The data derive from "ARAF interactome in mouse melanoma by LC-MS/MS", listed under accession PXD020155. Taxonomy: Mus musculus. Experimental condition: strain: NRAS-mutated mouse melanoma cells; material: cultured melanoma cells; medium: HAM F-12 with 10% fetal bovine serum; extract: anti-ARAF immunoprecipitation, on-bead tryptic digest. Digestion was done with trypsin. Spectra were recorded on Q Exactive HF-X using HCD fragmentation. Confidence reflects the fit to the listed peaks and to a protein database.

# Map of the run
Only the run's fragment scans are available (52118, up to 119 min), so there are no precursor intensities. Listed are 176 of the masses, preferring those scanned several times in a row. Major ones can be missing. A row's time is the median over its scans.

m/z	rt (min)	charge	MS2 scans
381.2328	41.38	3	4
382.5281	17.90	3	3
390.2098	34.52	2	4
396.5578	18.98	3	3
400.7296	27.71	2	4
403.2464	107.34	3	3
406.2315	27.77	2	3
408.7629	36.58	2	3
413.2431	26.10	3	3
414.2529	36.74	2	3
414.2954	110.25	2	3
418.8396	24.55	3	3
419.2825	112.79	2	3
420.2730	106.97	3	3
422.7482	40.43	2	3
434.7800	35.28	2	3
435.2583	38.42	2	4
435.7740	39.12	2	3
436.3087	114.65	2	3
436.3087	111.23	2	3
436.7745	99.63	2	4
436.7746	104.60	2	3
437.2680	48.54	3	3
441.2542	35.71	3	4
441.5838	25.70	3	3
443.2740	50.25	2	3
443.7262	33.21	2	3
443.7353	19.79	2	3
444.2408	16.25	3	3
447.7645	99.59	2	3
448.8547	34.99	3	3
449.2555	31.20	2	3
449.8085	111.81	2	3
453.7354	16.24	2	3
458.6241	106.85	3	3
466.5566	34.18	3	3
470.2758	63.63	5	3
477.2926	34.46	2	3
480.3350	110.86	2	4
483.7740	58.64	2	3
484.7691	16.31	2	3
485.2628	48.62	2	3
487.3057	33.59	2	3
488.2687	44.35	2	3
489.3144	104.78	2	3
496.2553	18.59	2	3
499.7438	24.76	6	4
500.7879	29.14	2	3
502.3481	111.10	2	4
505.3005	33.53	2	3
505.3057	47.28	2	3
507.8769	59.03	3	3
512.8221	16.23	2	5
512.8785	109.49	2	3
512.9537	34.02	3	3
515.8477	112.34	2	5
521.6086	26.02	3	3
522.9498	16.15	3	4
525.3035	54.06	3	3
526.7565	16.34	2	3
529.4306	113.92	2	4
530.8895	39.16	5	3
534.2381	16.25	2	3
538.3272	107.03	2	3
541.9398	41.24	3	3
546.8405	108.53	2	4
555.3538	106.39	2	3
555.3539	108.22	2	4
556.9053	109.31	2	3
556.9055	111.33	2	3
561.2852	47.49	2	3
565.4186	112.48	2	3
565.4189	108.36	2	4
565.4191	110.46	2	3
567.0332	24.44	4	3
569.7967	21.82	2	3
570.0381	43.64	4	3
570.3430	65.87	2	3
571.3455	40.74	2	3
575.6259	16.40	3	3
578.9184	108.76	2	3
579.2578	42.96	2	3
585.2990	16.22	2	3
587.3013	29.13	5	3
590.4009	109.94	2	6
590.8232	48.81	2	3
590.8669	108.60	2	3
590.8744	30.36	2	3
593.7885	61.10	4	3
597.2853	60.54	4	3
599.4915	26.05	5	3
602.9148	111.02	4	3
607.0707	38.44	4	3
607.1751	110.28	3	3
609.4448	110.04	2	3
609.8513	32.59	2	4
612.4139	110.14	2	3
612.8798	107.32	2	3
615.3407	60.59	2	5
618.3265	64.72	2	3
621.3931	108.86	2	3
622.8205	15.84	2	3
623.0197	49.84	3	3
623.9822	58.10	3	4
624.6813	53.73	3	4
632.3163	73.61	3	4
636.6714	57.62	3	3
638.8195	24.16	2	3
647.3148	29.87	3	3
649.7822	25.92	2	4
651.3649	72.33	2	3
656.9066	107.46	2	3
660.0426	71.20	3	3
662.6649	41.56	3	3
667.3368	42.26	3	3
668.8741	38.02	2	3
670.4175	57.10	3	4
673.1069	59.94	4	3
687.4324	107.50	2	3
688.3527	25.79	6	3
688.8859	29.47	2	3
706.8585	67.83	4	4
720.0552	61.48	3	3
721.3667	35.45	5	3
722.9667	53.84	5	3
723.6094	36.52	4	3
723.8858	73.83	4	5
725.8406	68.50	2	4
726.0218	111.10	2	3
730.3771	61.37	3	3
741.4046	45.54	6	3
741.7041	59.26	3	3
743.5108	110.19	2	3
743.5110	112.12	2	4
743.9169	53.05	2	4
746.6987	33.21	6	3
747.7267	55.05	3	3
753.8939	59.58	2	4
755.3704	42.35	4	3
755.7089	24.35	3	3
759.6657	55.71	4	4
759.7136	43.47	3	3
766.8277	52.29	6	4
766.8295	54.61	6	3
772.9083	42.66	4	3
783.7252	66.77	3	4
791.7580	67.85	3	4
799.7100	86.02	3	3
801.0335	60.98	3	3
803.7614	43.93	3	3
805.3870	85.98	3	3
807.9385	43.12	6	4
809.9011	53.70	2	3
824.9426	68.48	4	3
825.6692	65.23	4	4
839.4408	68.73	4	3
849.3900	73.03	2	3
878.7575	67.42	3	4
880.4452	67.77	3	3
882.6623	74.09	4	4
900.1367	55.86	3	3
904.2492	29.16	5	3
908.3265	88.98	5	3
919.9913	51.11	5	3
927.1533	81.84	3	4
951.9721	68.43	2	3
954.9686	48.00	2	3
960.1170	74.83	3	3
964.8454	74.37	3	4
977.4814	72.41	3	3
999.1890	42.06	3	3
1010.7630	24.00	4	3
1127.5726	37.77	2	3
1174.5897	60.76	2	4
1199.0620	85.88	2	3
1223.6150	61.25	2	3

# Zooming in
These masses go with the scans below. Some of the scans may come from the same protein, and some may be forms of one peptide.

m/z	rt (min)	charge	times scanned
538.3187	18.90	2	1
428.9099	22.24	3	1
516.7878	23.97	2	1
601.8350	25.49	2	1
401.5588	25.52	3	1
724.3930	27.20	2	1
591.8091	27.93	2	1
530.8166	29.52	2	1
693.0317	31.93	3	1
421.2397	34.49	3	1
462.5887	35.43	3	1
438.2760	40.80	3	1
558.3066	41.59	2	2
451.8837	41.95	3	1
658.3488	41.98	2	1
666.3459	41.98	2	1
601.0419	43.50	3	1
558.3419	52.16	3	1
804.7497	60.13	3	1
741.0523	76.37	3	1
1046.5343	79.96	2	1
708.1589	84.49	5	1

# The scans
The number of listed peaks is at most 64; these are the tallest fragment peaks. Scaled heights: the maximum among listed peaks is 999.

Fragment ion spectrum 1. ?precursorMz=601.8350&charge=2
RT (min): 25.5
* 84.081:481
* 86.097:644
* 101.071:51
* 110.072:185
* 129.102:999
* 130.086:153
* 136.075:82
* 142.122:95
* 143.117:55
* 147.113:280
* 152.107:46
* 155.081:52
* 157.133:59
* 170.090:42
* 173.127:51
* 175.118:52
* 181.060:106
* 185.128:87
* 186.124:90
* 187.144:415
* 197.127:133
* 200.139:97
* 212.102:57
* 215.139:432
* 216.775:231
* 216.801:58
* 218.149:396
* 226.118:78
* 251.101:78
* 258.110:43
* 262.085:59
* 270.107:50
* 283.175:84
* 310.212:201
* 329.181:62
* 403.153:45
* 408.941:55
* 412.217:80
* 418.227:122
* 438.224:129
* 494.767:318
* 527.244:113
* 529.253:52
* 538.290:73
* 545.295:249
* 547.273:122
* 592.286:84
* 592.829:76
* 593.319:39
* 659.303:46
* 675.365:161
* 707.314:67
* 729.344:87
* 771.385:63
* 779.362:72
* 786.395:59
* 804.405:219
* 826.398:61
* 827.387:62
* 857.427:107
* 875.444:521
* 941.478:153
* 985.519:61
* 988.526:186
Peak assignments:
m/z 84.08: imm. K-NH3
m/z 86.10: imm. L/I
m/z 129.10: y(1)-H2O
m/z 130.09: y(1)-NH3
m/z 147.11: y(1)
m/z 157.13: internal-IA-CO
m/z 185.13: internal-IA
m/z 187.14: a(2)
m/z 197.13: b(2)-H2O
m/z 200.14: y(2)-H2O
m/z 215.14: b(2)
m/z 218.15: y(2)
m/z 310.21: b(3)-H2O
m/z 329.18: y(3)-H2O
m/z 418.23: y(4)
m/z 438.22: y(8)++
m/z 494.77: y(9)++
m/z 529.25: y(5)-H2O
m/z 545.30: y(10)++
m/z 547.27: y(5)
m/z 592.83: p-H2O++
m/z 593.32: p-NH3++
m/z 675.37: y(6)
m/z 786.40: y(7)-H2O
m/z 804.41: y(7)
m/z 857.43: y(8)-H2O
m/z 875.44: y(8)
m/z 985.52: b(9)
m/z 988.53: y(9)
Candidates:
1) LTIAEKEAEAK (very high)

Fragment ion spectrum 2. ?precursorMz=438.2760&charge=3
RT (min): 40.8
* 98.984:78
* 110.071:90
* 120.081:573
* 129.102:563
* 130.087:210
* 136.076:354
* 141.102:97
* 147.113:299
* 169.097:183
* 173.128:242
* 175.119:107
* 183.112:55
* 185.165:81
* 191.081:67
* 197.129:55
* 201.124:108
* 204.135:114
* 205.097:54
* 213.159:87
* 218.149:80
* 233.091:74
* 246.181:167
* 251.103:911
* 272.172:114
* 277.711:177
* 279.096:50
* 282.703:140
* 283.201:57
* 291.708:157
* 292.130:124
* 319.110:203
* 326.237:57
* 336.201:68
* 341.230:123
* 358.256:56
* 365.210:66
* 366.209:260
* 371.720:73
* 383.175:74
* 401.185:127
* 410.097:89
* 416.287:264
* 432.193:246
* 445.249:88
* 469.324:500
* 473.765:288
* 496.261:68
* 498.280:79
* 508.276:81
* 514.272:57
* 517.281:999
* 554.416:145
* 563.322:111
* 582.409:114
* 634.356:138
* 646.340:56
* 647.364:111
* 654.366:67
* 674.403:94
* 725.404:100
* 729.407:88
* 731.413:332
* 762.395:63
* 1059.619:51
Peak assignments:
m/z 129.10: y(1)-H2O
m/z 130.09: y(1)-NH3
m/z 147.11: y(1)
m/z 201.12: y(2)-NH3
m/z 218.15: y(2)
m/z 282.70: b(5)-H2O++
m/z 291.71: b(5)++
m/z 341.23: b(3)
m/z 366.21: y(7)++
m/z 401.19: internal-PAMT
m/z 469.32: b(4)
m/z 514.27: internal-PAMTI
m/z 554.42: a(5)
m/z 563.32: y(5)
m/z 582.41: b(5)
m/z 634.36: y(6)
m/z 731.41: y(7)
Candidates:
1) RALKIPAMTIAK (very high)

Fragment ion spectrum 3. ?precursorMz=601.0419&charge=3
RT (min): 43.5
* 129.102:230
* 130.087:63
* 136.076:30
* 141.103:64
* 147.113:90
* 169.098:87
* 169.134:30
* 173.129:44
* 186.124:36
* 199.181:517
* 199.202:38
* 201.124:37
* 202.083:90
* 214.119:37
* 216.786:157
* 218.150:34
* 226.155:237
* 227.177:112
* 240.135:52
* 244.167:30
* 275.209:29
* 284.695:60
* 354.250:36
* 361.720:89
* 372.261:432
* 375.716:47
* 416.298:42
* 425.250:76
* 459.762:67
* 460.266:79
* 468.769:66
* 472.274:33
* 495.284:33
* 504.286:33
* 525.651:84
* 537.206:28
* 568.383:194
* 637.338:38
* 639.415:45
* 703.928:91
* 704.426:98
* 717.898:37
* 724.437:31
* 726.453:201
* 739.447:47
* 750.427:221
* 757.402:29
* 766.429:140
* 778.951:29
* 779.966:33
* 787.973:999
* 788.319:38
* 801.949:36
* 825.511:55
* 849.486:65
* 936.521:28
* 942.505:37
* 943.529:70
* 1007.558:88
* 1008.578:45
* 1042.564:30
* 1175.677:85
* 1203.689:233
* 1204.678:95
Peak assignments:
m/z 129.10: y(1)-H2O
m/z 130.09: y(1)-NH3
m/z 141.10: internal-PA-CO
m/z 147.11: y(1)
m/z 169.10: internal-PA
m/z 199.18: a(2)
m/z 226.16: internal-PK
m/z 227.18: b(2)
m/z 275.21: y(2)
m/z 284.70: y(5)++
m/z 354.25: y(3)-H2O
m/z 372.26: y(3)
m/z 525.65: y(16)+++
m/z 568.38: y(5)
m/z 639.42: y(6)
m/z 703.93: y(14)++
m/z 704.43: y(14)++ isotope
m/z 726.45: y(7)
m/z 739.45: y(15)++
m/z 787.97: y(16)++
Candidates:
1) LIPAPRGTGIVSAPVPKK (very high)

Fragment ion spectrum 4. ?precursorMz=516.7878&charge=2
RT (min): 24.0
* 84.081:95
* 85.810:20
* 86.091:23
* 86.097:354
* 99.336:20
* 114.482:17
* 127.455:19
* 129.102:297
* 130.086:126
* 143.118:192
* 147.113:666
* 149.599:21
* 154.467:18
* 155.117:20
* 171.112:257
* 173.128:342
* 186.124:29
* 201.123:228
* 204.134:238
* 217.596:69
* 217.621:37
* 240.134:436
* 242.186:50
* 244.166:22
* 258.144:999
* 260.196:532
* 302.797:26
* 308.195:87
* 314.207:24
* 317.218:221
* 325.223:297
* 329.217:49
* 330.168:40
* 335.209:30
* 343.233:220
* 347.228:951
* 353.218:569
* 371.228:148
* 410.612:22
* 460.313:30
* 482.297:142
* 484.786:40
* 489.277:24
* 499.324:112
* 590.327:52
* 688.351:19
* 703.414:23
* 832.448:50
Peak assignments:
m/z 84.08: imm. K-NH3
m/z 86.10: imm. L/I
m/z 129.10: y(1)-H2O
m/z 130.09: y(1)-NH3
m/z 147.11: y(1)
m/z 173.13: a(2)
m/z 201.12: b(2)
m/z 330.17: b(3)
m/z 489.28: y(4)
m/z 590.33: y(5)
m/z 703.41: y(6)
m/z 832.45: y(7)
Candidates:
1) SLEITGERK (very high)

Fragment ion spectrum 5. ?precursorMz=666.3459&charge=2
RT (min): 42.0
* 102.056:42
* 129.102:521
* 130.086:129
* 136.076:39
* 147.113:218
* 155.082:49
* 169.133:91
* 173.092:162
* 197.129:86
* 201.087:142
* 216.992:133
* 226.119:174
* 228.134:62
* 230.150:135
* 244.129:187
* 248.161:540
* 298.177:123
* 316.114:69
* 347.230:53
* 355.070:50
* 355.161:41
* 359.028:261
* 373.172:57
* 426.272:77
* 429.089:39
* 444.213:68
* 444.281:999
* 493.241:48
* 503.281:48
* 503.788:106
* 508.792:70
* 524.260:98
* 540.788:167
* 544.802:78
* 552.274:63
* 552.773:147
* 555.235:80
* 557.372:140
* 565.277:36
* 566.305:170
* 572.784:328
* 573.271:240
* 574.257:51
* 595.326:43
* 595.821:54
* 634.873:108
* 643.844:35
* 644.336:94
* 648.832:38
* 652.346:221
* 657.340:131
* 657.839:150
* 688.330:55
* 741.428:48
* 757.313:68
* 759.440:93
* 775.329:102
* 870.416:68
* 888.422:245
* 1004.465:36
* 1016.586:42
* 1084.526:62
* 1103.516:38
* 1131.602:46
Peak assignments:
m/z 102.06: imm. E
m/z 129.10: y(1)-H2O
m/z 130.09: y(1)-NH3
m/z 147.11: y(1)
m/z 169.13: internal-PV-CO
m/z 173.09: a(2)
m/z 197.13: internal-PV
m/z 201.09: b(2)
m/z 230.15: y(2)-H2O
m/z 244.13: internal-DK
m/z 248.16: y(2)
m/z 298.18: internal-PVT
m/z 316.11: b(3)
m/z 347.23: y(3)
m/z 355.16: internal-EDK-H2O
m/z 373.17: internal-EDK
m/z 426.27: y(4)-H2O
m/z 444.21: b(4)
m/z 444.28: y(4)
m/z 493.24: b(8)++
m/z 508.79: y(8)++
m/z 555.24: b(5)-H2O
m/z 557.37: y(5)
m/z 566.31: y(9)++
m/z 657.34: p-H2O++
m/z 657.84: p-NH3++
m/z 741.43: y(6)-H2O
m/z 757.31: b(6)-H2O
m/z 759.44: y(6)
m/z 775.33: b(6)
m/z 888.42: b(7)
m/z 1016.59: y(8)
m/z 1084.53: b(9)
m/z 1131.60: y(9)
Candidates:
1) AEDKEW[Oxidation]IPVTK (high)

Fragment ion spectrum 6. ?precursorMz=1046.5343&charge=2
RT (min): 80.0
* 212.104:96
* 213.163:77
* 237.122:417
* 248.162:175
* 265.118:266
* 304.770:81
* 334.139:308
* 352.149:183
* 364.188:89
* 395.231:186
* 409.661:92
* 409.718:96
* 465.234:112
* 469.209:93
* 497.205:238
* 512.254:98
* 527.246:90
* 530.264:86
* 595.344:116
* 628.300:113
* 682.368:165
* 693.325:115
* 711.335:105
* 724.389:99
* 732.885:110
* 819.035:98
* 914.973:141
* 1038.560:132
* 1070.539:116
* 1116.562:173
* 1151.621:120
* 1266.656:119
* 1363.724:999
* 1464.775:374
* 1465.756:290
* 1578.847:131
Peak assignments:
m/z 237.12: a(2)
m/z 248.16: y(2)
m/z 265.12: b(2)
m/z 334.14: b(3)-H2O
m/z 352.15: b(3)
m/z 364.19: internal-SYL
m/z 395.23: y(3)
m/z 465.23: internal-SYLT
m/z 497.21: b(4)-H2O
m/z 512.25: internal-PDLW
m/z 527.25: internal-YSYL
m/z 595.34: y(5)
m/z 628.30: b(5)
m/z 682.37: y(11)++
m/z 711.34: b(6)-H2O
m/z 724.39: y(6)
m/z 732.89: y(12)++
m/z 1038.56: y(8)
m/z 1266.66: y(10)
m/z 1363.72: y(11)
m/z 1464.78: y(12)
Candidates:
1) TYSYLTPDLWKETVFTK (very high)

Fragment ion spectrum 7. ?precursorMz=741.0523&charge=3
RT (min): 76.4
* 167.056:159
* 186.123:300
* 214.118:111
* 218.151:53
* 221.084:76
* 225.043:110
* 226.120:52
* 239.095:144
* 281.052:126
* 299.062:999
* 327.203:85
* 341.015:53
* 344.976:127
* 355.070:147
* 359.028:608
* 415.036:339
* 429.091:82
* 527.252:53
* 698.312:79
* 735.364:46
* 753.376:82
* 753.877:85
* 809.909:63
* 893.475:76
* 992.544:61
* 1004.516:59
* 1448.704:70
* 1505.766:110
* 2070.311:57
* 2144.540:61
Peak assignments:
m/z 186.12: a(2)
m/z 214.12: b(2)
m/z 218.15: y(2)
m/z 327.20: b(3)
m/z 735.36: p-NH3+++
m/z 753.38: y(14)++
m/z 753.88: y(14)++ isotope
m/z 809.91: y(15)++
m/z 893.48: y(8)
m/z 992.54: y(9)
m/z 1004.52: y(18)++
m/z 1448.70: y(13)
m/z 1505.77: y(14)
Candidates:
1) NVIFEIGPTEEVGDFEVKAK (high)

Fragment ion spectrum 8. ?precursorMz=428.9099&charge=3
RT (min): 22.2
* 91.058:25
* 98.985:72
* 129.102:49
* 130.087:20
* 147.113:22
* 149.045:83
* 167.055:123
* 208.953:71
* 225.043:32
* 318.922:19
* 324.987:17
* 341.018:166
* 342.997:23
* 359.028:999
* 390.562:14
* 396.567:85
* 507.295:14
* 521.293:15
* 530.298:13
Peak assignments:
m/z 129.10: y(1)-H2O
m/z 130.09: y(1)-NH3
m/z 147.11: y(1)
Candidates:
1) KAPKEDIDAAVK (low)

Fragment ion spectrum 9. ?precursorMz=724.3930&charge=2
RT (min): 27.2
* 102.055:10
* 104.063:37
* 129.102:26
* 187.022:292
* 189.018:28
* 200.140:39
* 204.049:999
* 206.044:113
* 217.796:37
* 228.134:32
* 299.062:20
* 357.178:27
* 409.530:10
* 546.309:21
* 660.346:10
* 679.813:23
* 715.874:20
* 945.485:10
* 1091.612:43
Peak assignments:
m/z 102.06: imm. E
m/z 129.10: y(1)-H2O
m/z 200.14: a(2)
m/z 228.13: b(2)
m/z 357.18: b(3)
m/z 546.31: y(9)++
m/z 715.87: p-NH3++
m/z 1091.61: y(9)
Candidates:
1) NLEPKYKELGEK (low)

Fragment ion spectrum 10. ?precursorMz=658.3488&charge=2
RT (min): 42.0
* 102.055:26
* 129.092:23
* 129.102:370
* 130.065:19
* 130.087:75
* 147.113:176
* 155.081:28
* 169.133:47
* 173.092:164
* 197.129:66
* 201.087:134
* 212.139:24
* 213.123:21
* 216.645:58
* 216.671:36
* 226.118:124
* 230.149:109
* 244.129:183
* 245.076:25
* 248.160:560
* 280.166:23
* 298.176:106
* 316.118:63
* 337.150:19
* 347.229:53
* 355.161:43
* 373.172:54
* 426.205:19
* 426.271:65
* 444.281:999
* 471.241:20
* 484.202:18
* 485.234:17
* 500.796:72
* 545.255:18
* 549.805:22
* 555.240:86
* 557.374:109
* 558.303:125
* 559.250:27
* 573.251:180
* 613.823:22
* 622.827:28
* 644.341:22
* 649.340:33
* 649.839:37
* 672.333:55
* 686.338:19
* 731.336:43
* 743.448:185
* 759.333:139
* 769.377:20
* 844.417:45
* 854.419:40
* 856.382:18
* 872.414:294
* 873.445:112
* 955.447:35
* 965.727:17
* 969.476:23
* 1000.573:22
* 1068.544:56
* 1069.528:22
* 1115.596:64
Against scan 5, the neutral mass is about 15.99 Da lighter. The peaks in common include scan 5's b(2), b(3), y(1), y(2), y(3), y(4) and y(5). Shifted by that mass, divided by the ion's charge: that scan's b(6) to 759.33, b(7) to 872.41, b(8)++ to 485.23, b(9) to 1068.54, y(6) to 743.45.
Peak assignments:
m/z 102.06: imm. E
m/z 129.10: y(1)-H2O
m/z 130.09: y(1)-NH3
m/z 147.11: y(1)
m/z 169.13: internal-PV-CO
m/z 173.09: a(2)
m/z 197.13: internal-PV
m/z 201.09: b(2)
m/z 230.15: y(2)-H2O
m/z 244.13: internal-DK
m/z 245.08: internal-ED
m/z 248.16: y(2)
m/z 280.17: internal-PVT-H2O
m/z 298.18: internal-PVT
m/z 316.12: b(3)
m/z 347.23: y(3)
m/z 355.16: internal-EDK-H2O
m/z 373.17: internal-EDK
m/z 426.21: b(4)-H2O
m/z 426.27: y(4)-H2O
m/z 444.28: y(4)
m/z 485.23: b(8)++
m/z 500.80: y(8)++
m/z 545.26: a(5)
m/z 549.81: y(9)-NH3++
m/z 555.24: b(5)-H2O
m/z 557.37: y(5)
m/z 558.30: y(9)++
m/z 559.25: internal-DKEW
m/z 573.25: b(5)
m/z 613.82: y(10)-H2O++
m/z 622.83: y(10)++
m/z 649.34: p-H2O++
m/z 649.84: p-NH3++
m/z 731.34: a(6)
m/z 743.45: y(6)
m/z 759.33: b(6)
m/z 844.42: a(7)
m/z 854.42: b(7)-H2O
m/z 872.41: b(7)
m/z 969.48: b(8)
m/z 1000.57: y(8)
m/z 1068.54: b(9)
m/z 1115.60: y(9)
Candidates:
1) AEDKEWIPVTK (very high)

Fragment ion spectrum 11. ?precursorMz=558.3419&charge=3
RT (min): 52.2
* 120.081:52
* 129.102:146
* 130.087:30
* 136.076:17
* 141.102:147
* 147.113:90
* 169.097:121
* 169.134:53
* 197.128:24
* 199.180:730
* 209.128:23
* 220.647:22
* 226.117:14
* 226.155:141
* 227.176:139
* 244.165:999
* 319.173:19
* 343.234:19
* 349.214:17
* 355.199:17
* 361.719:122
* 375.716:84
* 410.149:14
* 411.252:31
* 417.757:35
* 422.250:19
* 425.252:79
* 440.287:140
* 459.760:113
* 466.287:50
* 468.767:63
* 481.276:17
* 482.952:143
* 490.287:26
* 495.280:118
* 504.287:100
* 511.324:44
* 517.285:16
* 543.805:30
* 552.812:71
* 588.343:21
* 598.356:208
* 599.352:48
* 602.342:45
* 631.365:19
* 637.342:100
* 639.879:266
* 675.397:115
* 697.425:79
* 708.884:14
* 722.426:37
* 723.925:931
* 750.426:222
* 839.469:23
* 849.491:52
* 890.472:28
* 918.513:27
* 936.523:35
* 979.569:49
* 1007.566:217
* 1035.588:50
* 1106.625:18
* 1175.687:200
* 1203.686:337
Relative to scan 3, the neutral mass is about 128.10 Da lighter. The peaks in common include that scan's b(2) and y(1). Moved by the same mass, divided by the ion's charge: that scan's y(3) to 244.17 (y(2) here), y(5) to 440.29 (y(4) here), y(5)++ to 220.65 (y(4)++ here), y(6) to 511.32 (y(5) here), y(7) to 598.36 (y(6) here).
Peak assignments:
m/z 129.10: y(1)-H2O
m/z 130.09: y(1)-NH3
m/z 141.10: internal-PA-CO
m/z 147.11: y(1)
m/z 169.10: internal-PA
m/z 169.13: internal-PV-CO
m/z 197.13: internal-PV
m/z 199.18: a(2)
m/z 220.65: y(4)++
m/z 226.16: y(2)-H2O
m/z 227.18: b(2)
m/z 244.17: y(2)
m/z 343.23: y(3)
m/z 349.21: y(7)++
m/z 355.20: internal-VSAP
m/z 422.25: internal-PAPR
m/z 440.29: y(4)
m/z 482.95: y(15)+++
m/z 511.32: y(5)
m/z 598.36: y(6)
m/z 631.37: y(13)-NH3++
m/z 639.88: y(13)++
m/z 675.40: y(14)++
m/z 697.43: y(7)
m/z 723.93: y(15)++
Candidates:
1) LIPAPRGTGIVSAPVPK (very high)

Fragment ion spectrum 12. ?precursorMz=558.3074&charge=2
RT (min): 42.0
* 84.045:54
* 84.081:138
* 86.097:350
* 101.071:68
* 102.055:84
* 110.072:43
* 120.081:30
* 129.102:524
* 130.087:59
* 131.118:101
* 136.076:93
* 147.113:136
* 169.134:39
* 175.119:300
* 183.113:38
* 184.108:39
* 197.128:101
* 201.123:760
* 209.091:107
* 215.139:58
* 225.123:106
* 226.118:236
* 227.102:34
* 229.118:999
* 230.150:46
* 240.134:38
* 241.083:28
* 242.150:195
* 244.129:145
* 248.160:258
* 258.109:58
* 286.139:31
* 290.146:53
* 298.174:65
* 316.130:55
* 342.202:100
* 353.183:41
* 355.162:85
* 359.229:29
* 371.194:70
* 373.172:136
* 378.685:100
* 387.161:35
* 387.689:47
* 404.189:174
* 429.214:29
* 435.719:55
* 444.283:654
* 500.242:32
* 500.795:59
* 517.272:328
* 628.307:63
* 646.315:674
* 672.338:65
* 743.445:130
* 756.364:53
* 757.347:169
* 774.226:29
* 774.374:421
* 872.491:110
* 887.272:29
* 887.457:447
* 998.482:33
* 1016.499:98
Relative to scan 10, this peptide measures about 200.08 Da lighter. Shared peaks include that scan's y(1), y(2), y(4), y(6) and y(8)++. Shifted by that mass: scan 10's b(5) to 373.17 (b(3) here), b(7) to 672.34 (b(5) here).
Peak assignments:
m/z 84.05: imm. E-H2O
m/z 84.08: imm. K-NH3
m/z 86.10: imm. L/I
m/z 102.06: imm. E
m/z 129.10: y(1)-H2O
m/z 130.09: y(1)-NH3
m/z 147.11: y(1)
m/z 226.12: b(2)-H2O
m/z 227.10: b(2)-NH3
m/z 230.15: y(2)-H2O
m/z 244.13: b(2)
m/z 248.16: y(2)
m/z 298.17: internal-PVT
m/z 355.16: b(3)-H2O
m/z 373.17: b(3)
m/z 429.21: internal-EWI
m/z 444.28: y(4)
m/z 500.80: y(8)++
m/z 672.34: b(5)
m/z 743.45: y(6)
m/z 872.49: y(7)
Candidates:
1) DKEWIPVTK (very high)

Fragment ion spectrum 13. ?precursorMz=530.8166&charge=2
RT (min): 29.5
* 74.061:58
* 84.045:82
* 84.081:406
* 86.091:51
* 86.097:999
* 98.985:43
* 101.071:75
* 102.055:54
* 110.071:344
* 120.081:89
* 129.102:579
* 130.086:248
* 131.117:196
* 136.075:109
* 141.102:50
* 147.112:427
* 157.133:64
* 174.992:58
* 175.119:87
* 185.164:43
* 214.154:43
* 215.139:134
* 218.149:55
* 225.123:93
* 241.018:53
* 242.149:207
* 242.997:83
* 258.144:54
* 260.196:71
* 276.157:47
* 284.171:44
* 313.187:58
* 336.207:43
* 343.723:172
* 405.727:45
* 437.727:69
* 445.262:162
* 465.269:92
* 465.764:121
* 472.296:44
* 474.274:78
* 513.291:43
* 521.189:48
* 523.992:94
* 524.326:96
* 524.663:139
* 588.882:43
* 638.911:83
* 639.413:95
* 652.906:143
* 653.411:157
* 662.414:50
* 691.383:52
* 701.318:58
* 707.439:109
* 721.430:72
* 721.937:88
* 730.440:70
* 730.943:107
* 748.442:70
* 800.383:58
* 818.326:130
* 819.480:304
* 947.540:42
Peak assignments:
m/z 84.05: imm. Q-NH3
m/z 84.08: imm. K-NH3
m/z 86.10: imm. L/I
m/z 101.07: imm. Q
m/z 120.08: imm. F
m/z 129.10: y(1)-H2O
m/z 130.09: y(1)-NH3
m/z 147.11: y(1)
m/z 214.15: a(2)
m/z 225.12: b(2)-NH3
m/z 242.15: b(2)
m/z 313.19: b(3)
m/z 465.76: y(8)-NH3++
m/z 474.27: y(8)++
m/z 748.44: y(6)
m/z 819.48: y(7)
m/z 947.54: y(8)
Candidates:
1) IQAFIRANK (very high)

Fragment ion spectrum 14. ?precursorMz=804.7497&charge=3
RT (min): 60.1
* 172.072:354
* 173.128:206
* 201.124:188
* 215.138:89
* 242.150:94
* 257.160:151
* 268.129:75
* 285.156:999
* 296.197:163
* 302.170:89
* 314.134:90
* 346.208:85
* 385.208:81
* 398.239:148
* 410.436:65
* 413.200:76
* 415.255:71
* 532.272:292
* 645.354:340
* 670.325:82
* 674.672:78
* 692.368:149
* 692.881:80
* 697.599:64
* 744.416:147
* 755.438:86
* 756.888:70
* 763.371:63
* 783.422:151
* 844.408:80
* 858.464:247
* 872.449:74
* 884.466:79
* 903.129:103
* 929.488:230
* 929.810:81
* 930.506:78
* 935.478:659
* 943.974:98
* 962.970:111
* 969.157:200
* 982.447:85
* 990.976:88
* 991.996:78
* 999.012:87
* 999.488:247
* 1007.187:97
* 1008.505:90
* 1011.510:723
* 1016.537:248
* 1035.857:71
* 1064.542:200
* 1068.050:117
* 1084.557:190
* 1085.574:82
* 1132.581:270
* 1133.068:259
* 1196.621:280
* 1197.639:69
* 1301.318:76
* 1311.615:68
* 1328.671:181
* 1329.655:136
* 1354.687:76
Peak assignments:
m/z 172.07: b(2)
m/z 173.13: internal-SL-CO
m/z 201.12: internal-SL
m/z 242.15: internal-IQ
m/z 257.16: a(3)
m/z 268.13: b(3)-NH3
m/z 285.16: b(3)
m/z 346.21: y(3)
m/z 398.24: b(4)
m/z 532.27: y(5)
m/z 645.35: y(6)
m/z 744.42: y(7)
m/z 858.46: y(8)
m/z 929.49: y(9)
m/z 943.97: y(18)++
m/z 999.01: y(19)-H2O++
m/z 999.49: y(19)-NH3++
m/z 1016.54: y(10)
m/z 1064.54: y(20)++
m/z 1084.56: b(10)
m/z 1328.67: y(13)
Candidates:
1) NGLIQSLKDDPSQSANVLGEAQK (moderate)

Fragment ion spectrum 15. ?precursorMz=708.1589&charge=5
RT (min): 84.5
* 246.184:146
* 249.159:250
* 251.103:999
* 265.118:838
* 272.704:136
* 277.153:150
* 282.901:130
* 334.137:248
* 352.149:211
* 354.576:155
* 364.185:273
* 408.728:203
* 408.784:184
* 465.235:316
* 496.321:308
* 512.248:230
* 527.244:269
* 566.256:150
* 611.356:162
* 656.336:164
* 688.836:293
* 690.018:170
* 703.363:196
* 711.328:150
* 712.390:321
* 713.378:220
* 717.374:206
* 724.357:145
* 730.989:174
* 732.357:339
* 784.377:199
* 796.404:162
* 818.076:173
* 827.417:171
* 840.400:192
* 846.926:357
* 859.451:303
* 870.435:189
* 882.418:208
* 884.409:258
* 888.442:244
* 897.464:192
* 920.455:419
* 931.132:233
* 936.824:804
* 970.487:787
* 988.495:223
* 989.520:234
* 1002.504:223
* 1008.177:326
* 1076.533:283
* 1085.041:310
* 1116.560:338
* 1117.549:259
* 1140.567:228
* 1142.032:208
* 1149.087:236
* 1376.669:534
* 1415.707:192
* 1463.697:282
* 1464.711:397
Peak assignments:
m/z 246.18: y(2)
m/z 249.16: internal-YL-CO
m/z 251.10: internal-YS
m/z 265.12: b(2)
m/z 277.15: internal-YL
m/z 334.14: b(3)-H2O
m/z 352.15: b(3)
m/z 364.19: internal-SYL
m/z 496.32: y(4)
m/z 512.25: internal-PDLW
m/z 527.24: internal-YSYL
m/z 611.36: y(5)
m/z 688.84: y(11)++
m/z 711.33: b(6)-H2O
m/z 712.39: y(6)
m/z 732.36: y(12)++
m/z 796.40: y(13)++
m/z 840.40: b(14)-H2O++
m/z 846.93: y(14)++
m/z 859.45: y(7)
m/z 920.46: y(15)++
m/z 936.82: y(23)+++
m/z 970.49: y(24)+++
m/z 988.50: y(8)
m/z 1008.18: y(25)+++
m/z 1076.53: y(18)-NH3++
m/z 1085.04: y(18)++
m/z 1116.56: y(9)
m/z 1140.57: y(19)-NH3++
m/z 1149.09: y(19)++
m/z 1376.67: y(11)
m/z 1463.70: y(12)
m/z 1464.71: y(12) isotope
Candidates:
1) TYSYLTPDLWKETVFTKSPYQEFTDHLVK (very high)

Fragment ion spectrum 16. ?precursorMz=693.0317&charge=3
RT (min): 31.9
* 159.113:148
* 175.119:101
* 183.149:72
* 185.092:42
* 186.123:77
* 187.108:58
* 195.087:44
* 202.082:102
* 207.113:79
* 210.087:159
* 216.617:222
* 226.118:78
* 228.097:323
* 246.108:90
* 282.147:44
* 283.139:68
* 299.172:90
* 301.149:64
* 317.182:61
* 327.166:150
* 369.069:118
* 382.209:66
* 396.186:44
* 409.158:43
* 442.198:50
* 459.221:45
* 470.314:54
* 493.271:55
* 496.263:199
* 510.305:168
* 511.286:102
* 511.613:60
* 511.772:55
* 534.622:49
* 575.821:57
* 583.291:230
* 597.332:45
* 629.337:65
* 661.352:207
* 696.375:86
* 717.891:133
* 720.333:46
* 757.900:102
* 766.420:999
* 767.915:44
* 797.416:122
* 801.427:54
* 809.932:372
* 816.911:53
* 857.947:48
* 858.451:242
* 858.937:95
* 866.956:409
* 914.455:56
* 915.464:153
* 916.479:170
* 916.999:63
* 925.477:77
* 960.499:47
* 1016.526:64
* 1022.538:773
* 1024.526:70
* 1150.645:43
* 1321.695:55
Peak assignments:
m/z 159.11: internal-SV-CO
m/z 175.12: y(1)
m/z 185.09: internal-SP
m/z 187.11: internal-SV
m/z 202.08: internal-NS
m/z 226.12: internal-PQ
m/z 228.10: b(3)-H2O
m/z 246.11: b(3)
m/z 283.14: internal-SVN-H2O
m/z 301.15: internal-SVN
m/z 327.17: b(4)-H2O
m/z 382.21: internal-PLGN
m/z 442.20: b(5)-NH3
m/z 459.22: b(5)
m/z 496.26: y(4)
m/z 510.31: internal-PLGNK
m/z 511.77: y(9)++
m/z 575.82: y(10)++
m/z 583.29: y(5)
m/z 661.35: y(12)++
m/z 696.38: y(6)
m/z 717.89: y(13)++
m/z 757.90: y(14)-NH3++
m/z 766.42: y(14)++
m/z 797.42: y(7)
m/z 801.43: y(15)-NH3++
m/z 809.93: y(15)++
m/z 857.95: y(16)-H2O++
m/z 858.45: y(16)-NH3++
m/z 866.96: y(16)++
m/z 916.48: y(17)++
m/z 925.48: y(8)
m/z 1022.54: y(9)
m/z 1150.65: y(10)
m/z 1321.70: y(12)
Candidates:
1) ASSVNSPLGNKPQTLSPSHR (very high)

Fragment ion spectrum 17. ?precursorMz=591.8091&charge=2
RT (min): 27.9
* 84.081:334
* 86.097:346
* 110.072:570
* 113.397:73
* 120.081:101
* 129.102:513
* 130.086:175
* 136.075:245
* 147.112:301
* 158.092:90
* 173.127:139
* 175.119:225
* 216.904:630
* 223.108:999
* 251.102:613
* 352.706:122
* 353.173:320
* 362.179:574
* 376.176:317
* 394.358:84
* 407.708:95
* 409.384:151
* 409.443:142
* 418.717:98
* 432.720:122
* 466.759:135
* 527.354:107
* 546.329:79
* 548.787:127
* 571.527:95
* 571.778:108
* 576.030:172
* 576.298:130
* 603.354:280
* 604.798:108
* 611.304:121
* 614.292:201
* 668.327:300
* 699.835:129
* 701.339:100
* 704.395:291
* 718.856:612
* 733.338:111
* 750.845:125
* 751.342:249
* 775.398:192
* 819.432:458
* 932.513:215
Peak assignments:
m/z 84.08: imm. K-NH3
m/z 86.10: imm. L/I
m/z 129.10: y(1)-H2O
m/z 130.09: y(1)-NH3
m/z 136.08: imm. Y
m/z 147.11: y(1)
m/z 223.11: a(2)
m/z 251.10: b(2)
m/z 352.71: y(7)++
m/z 466.76: y(9)++
m/z 546.33: y(5)
m/z 603.35: y(6)
m/z 704.40: y(7)
m/z 819.43: y(8)
m/z 932.51: y(9)
Candidates:
1) SYLDTGGVSRK (very high)

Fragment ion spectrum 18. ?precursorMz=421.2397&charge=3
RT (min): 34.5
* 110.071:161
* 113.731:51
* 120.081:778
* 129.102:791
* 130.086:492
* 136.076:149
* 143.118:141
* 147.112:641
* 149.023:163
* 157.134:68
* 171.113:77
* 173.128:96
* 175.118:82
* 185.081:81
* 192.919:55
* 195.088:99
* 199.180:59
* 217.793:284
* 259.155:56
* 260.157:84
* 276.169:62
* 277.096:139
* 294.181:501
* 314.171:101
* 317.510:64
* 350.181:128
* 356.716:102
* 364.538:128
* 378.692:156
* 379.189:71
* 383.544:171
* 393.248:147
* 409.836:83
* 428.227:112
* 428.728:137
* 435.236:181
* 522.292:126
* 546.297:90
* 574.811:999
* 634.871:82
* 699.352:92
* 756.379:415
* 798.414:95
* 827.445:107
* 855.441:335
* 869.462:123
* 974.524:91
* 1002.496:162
Peak assignments:
m/z 110.07: imm. H
m/z 120.08: imm. F
m/z 129.10: y(1)-H2O
m/z 130.09: y(1)-NH3
m/z 136.08: imm. Y
m/z 143.12: a(2)
m/z 147.11: y(1)
m/z 171.11: b(2)
m/z 195.09: internal-GH
m/z 276.17: y(2)-H2O
m/z 294.18: y(2)
m/z 314.17: b(5)++
m/z 364.54: y(8)+++
m/z 383.54: y(9)+++
m/z 393.25: y(3)
m/z 435.24: b(7)++
m/z 522.29: y(4)
m/z 574.81: y(9)++
m/z 869.46: b(7)
Candidates:
1) IGHRYIEVFK (very high)

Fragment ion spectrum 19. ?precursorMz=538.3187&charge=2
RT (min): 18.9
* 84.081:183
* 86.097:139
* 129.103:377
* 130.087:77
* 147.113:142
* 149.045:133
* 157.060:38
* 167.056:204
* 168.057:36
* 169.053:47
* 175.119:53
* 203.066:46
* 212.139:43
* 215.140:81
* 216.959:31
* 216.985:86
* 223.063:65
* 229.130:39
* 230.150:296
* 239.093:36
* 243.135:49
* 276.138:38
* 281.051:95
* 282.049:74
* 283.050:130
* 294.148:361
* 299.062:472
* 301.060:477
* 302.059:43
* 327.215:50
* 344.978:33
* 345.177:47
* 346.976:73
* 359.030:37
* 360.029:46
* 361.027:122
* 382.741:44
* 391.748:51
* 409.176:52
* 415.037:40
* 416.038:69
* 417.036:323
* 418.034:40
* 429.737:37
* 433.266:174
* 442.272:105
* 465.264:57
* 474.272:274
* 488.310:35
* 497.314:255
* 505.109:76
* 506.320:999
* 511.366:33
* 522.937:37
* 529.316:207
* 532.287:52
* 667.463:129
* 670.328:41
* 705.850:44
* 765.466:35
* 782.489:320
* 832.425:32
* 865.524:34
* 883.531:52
Peak assignments:
m/z 84.08: imm. K-NH3
m/z 86.10: imm. L/I
m/z 129.10: y(1)-H2O
m/z 130.09: y(1)-NH3
m/z 147.11: y(1)
m/z 212.14: b(4)-NH3++
m/z 230.15: y(2)-CH4SO
m/z 276.14: y(2)-H2O
m/z 294.15: y(2)
m/z 327.22: b(3)
m/z 345.18: y(3)-CH4SO
m/z 382.74: b(7)-H2O++
m/z 391.75: b(7)++
m/z 409.18: y(3)
m/z 465.26: b(8)++
m/z 506.32: p-CH4SO++
m/z 529.32: p-H2O++
m/z 667.46: b(6)
m/z 765.47: b(7)-NH3
m/z 782.49: b(7)
m/z 865.52: b(8)-CH4SO
Candidates:
1) LGRLVKDM[Oxidation]K (high)

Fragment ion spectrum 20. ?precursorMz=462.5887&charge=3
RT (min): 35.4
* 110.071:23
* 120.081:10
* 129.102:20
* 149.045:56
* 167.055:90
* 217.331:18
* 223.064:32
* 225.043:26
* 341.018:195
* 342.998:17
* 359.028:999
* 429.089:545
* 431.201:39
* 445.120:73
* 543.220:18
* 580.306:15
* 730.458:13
Peak assignments:
m/z 110.07: imm. H
m/z 120.08: imm. F
m/z 129.10: y(1)-H2O
m/z 543.22: b(4)
m/z 730.46: y(7)
Candidates:
1) HEEFIATIRAAK (low)

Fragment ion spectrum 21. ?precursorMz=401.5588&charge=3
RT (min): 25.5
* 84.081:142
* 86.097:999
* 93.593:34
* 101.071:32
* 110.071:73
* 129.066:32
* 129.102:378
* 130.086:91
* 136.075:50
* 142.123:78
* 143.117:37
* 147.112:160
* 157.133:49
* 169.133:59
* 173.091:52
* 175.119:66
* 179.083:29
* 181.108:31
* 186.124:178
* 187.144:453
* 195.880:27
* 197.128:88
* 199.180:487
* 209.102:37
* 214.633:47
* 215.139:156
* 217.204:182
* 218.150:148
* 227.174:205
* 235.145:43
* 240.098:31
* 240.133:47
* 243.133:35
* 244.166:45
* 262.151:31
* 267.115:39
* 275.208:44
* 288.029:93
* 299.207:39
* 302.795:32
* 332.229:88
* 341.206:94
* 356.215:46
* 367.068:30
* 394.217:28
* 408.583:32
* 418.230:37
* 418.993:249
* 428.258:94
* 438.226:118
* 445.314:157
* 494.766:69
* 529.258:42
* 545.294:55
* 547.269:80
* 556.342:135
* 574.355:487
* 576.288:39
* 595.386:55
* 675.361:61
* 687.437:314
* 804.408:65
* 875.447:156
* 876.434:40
The same neutral mass as scan 1, at another charge and at about the same time. Shared peaks include scan 1's y(4), y(5), y(6), y(7), y(8), y(8)++, y(9)++ and y(10)++.
Peak assignments:
m/z 84.08: imm. K-NH3
m/z 86.10: imm. L/I
m/z 129.10: y(1)-H2O
m/z 130.09: y(1)-NH3
m/z 147.11: y(1)
m/z 187.14: a(2)
m/z 197.13: b(2)-H2O
m/z 215.14: b(2)
m/z 218.15: y(2)
m/z 418.23: y(4)
m/z 438.23: y(8)++
m/z 494.77: y(9)++
m/z 529.26: y(5)-H2O
m/z 545.29: y(10)++
m/z 547.27: y(5)
m/z 675.36: y(6)
m/z 804.41: y(7)
m/z 875.45: y(8)
Candidates:
1) LTIAEKEAEAK (very high)

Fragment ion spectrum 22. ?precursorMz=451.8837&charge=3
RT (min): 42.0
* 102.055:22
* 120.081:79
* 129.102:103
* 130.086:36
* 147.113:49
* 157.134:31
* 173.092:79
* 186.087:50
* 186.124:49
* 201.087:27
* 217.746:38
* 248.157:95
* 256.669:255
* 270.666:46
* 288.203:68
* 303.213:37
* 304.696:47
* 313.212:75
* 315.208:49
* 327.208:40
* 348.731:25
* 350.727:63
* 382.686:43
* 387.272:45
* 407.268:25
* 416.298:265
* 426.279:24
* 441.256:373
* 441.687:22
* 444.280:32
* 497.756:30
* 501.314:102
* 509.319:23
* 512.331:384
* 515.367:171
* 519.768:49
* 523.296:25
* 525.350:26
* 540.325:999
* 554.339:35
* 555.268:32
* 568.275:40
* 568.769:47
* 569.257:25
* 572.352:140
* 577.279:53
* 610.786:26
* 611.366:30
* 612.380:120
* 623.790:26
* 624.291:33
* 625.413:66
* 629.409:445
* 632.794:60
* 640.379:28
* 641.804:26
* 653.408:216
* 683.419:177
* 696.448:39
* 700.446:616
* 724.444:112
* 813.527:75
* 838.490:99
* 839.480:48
Peak assignments:
m/z 102.06: imm. E
m/z 129.10: y(1)-H2O
m/z 130.09: y(1)-NH3
m/z 147.11: y(1)
m/z 173.09: a(2)
m/z 201.09: b(2)
m/z 248.16: y(2)
m/z 444.28: y(4)
m/z 519.77: y(8)++
m/z 568.28: y(9)-H2O++
m/z 568.77: y(9)-NH3++
m/z 577.28: y(9)++
m/z 632.79: y(10)-H2O++
m/z 641.80: y(10)++
Candidates:
1) AEDKEWIPVTK with a calcium ion in place of two protons (+37.947 Da) (unlocalised) (low)

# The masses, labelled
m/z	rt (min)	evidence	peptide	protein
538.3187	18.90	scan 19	LGRLVKDM[Oxidation]K	Rps2
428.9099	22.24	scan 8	KAPKEDIDAAVK (uncertain)	Eprs1, if the peptide is right
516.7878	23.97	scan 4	SLEITGERK	Zc3h13
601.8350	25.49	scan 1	LTIAEKEAEAK	Eprs1
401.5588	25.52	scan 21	LTIAEKEAEAK	Eprs1
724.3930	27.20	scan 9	NLEPKYKELGEK (uncertain)	Pdia3, if the peptide is right
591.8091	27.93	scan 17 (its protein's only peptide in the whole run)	SYLDTGGVSRK	Fmnl1 (rests on one peptide)
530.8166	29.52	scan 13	IQAFIRANK	Iqgap1
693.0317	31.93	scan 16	ASSVNSPLGNKPQTLSPSHR	Zc2hc1a
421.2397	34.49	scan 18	IGHRYIEVFK	Hnrnpf
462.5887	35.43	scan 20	HEEFIATIRAAK (uncertain)	Zc2hc1a, if the peptide is right
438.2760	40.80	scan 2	RALKIPAMTIAK	Hspd1
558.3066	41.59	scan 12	DKEWIPVTK	Rps2
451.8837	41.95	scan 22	AEDKEWIPVTK with a calcium ion in place of two protons (+37.947 Da) (unlocalised) (only a guess)	Rps2, if the peptide is right
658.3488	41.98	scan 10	AEDKEWIPVTK	Rps2
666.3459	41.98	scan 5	AEDKEW[Oxidation]IPVTK	Rps2
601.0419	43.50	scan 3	LIPAPRGTGIVSAPVPKK	Rps2
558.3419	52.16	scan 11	LIPAPRGTGIVSAPVPK	Rps2
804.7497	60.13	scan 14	NGLIQSLKDDPSQSANVLGEAQK (uncertain)	-
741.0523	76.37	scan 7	NVIFEIGPTEEVGDFEVKAK	Iqgap1
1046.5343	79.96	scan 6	TYSYLTPDLWKETVFTK	Rps2
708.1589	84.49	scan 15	TYSYLTPDLWKETVFTKSPYQEFTDHLVK	Rps2

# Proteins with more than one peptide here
- Scans 3, 5, 6, 10, 11, 12, 15 and 19: 7 peptides of Small ribosomal subunit protein uS5 (Rps2, P25444). These scans cover residues 55-74, 195-212 and 247-275 of its 293 residues. Scan 22 may belong here too.
- Scans 7 and 13: 2 peptides of Ras GTPase-activating-like protein IQGAP1 (Iqgap1, Q9JKF1). These scans cover residues 842-850 and 1587-1606 of its 1657 residues.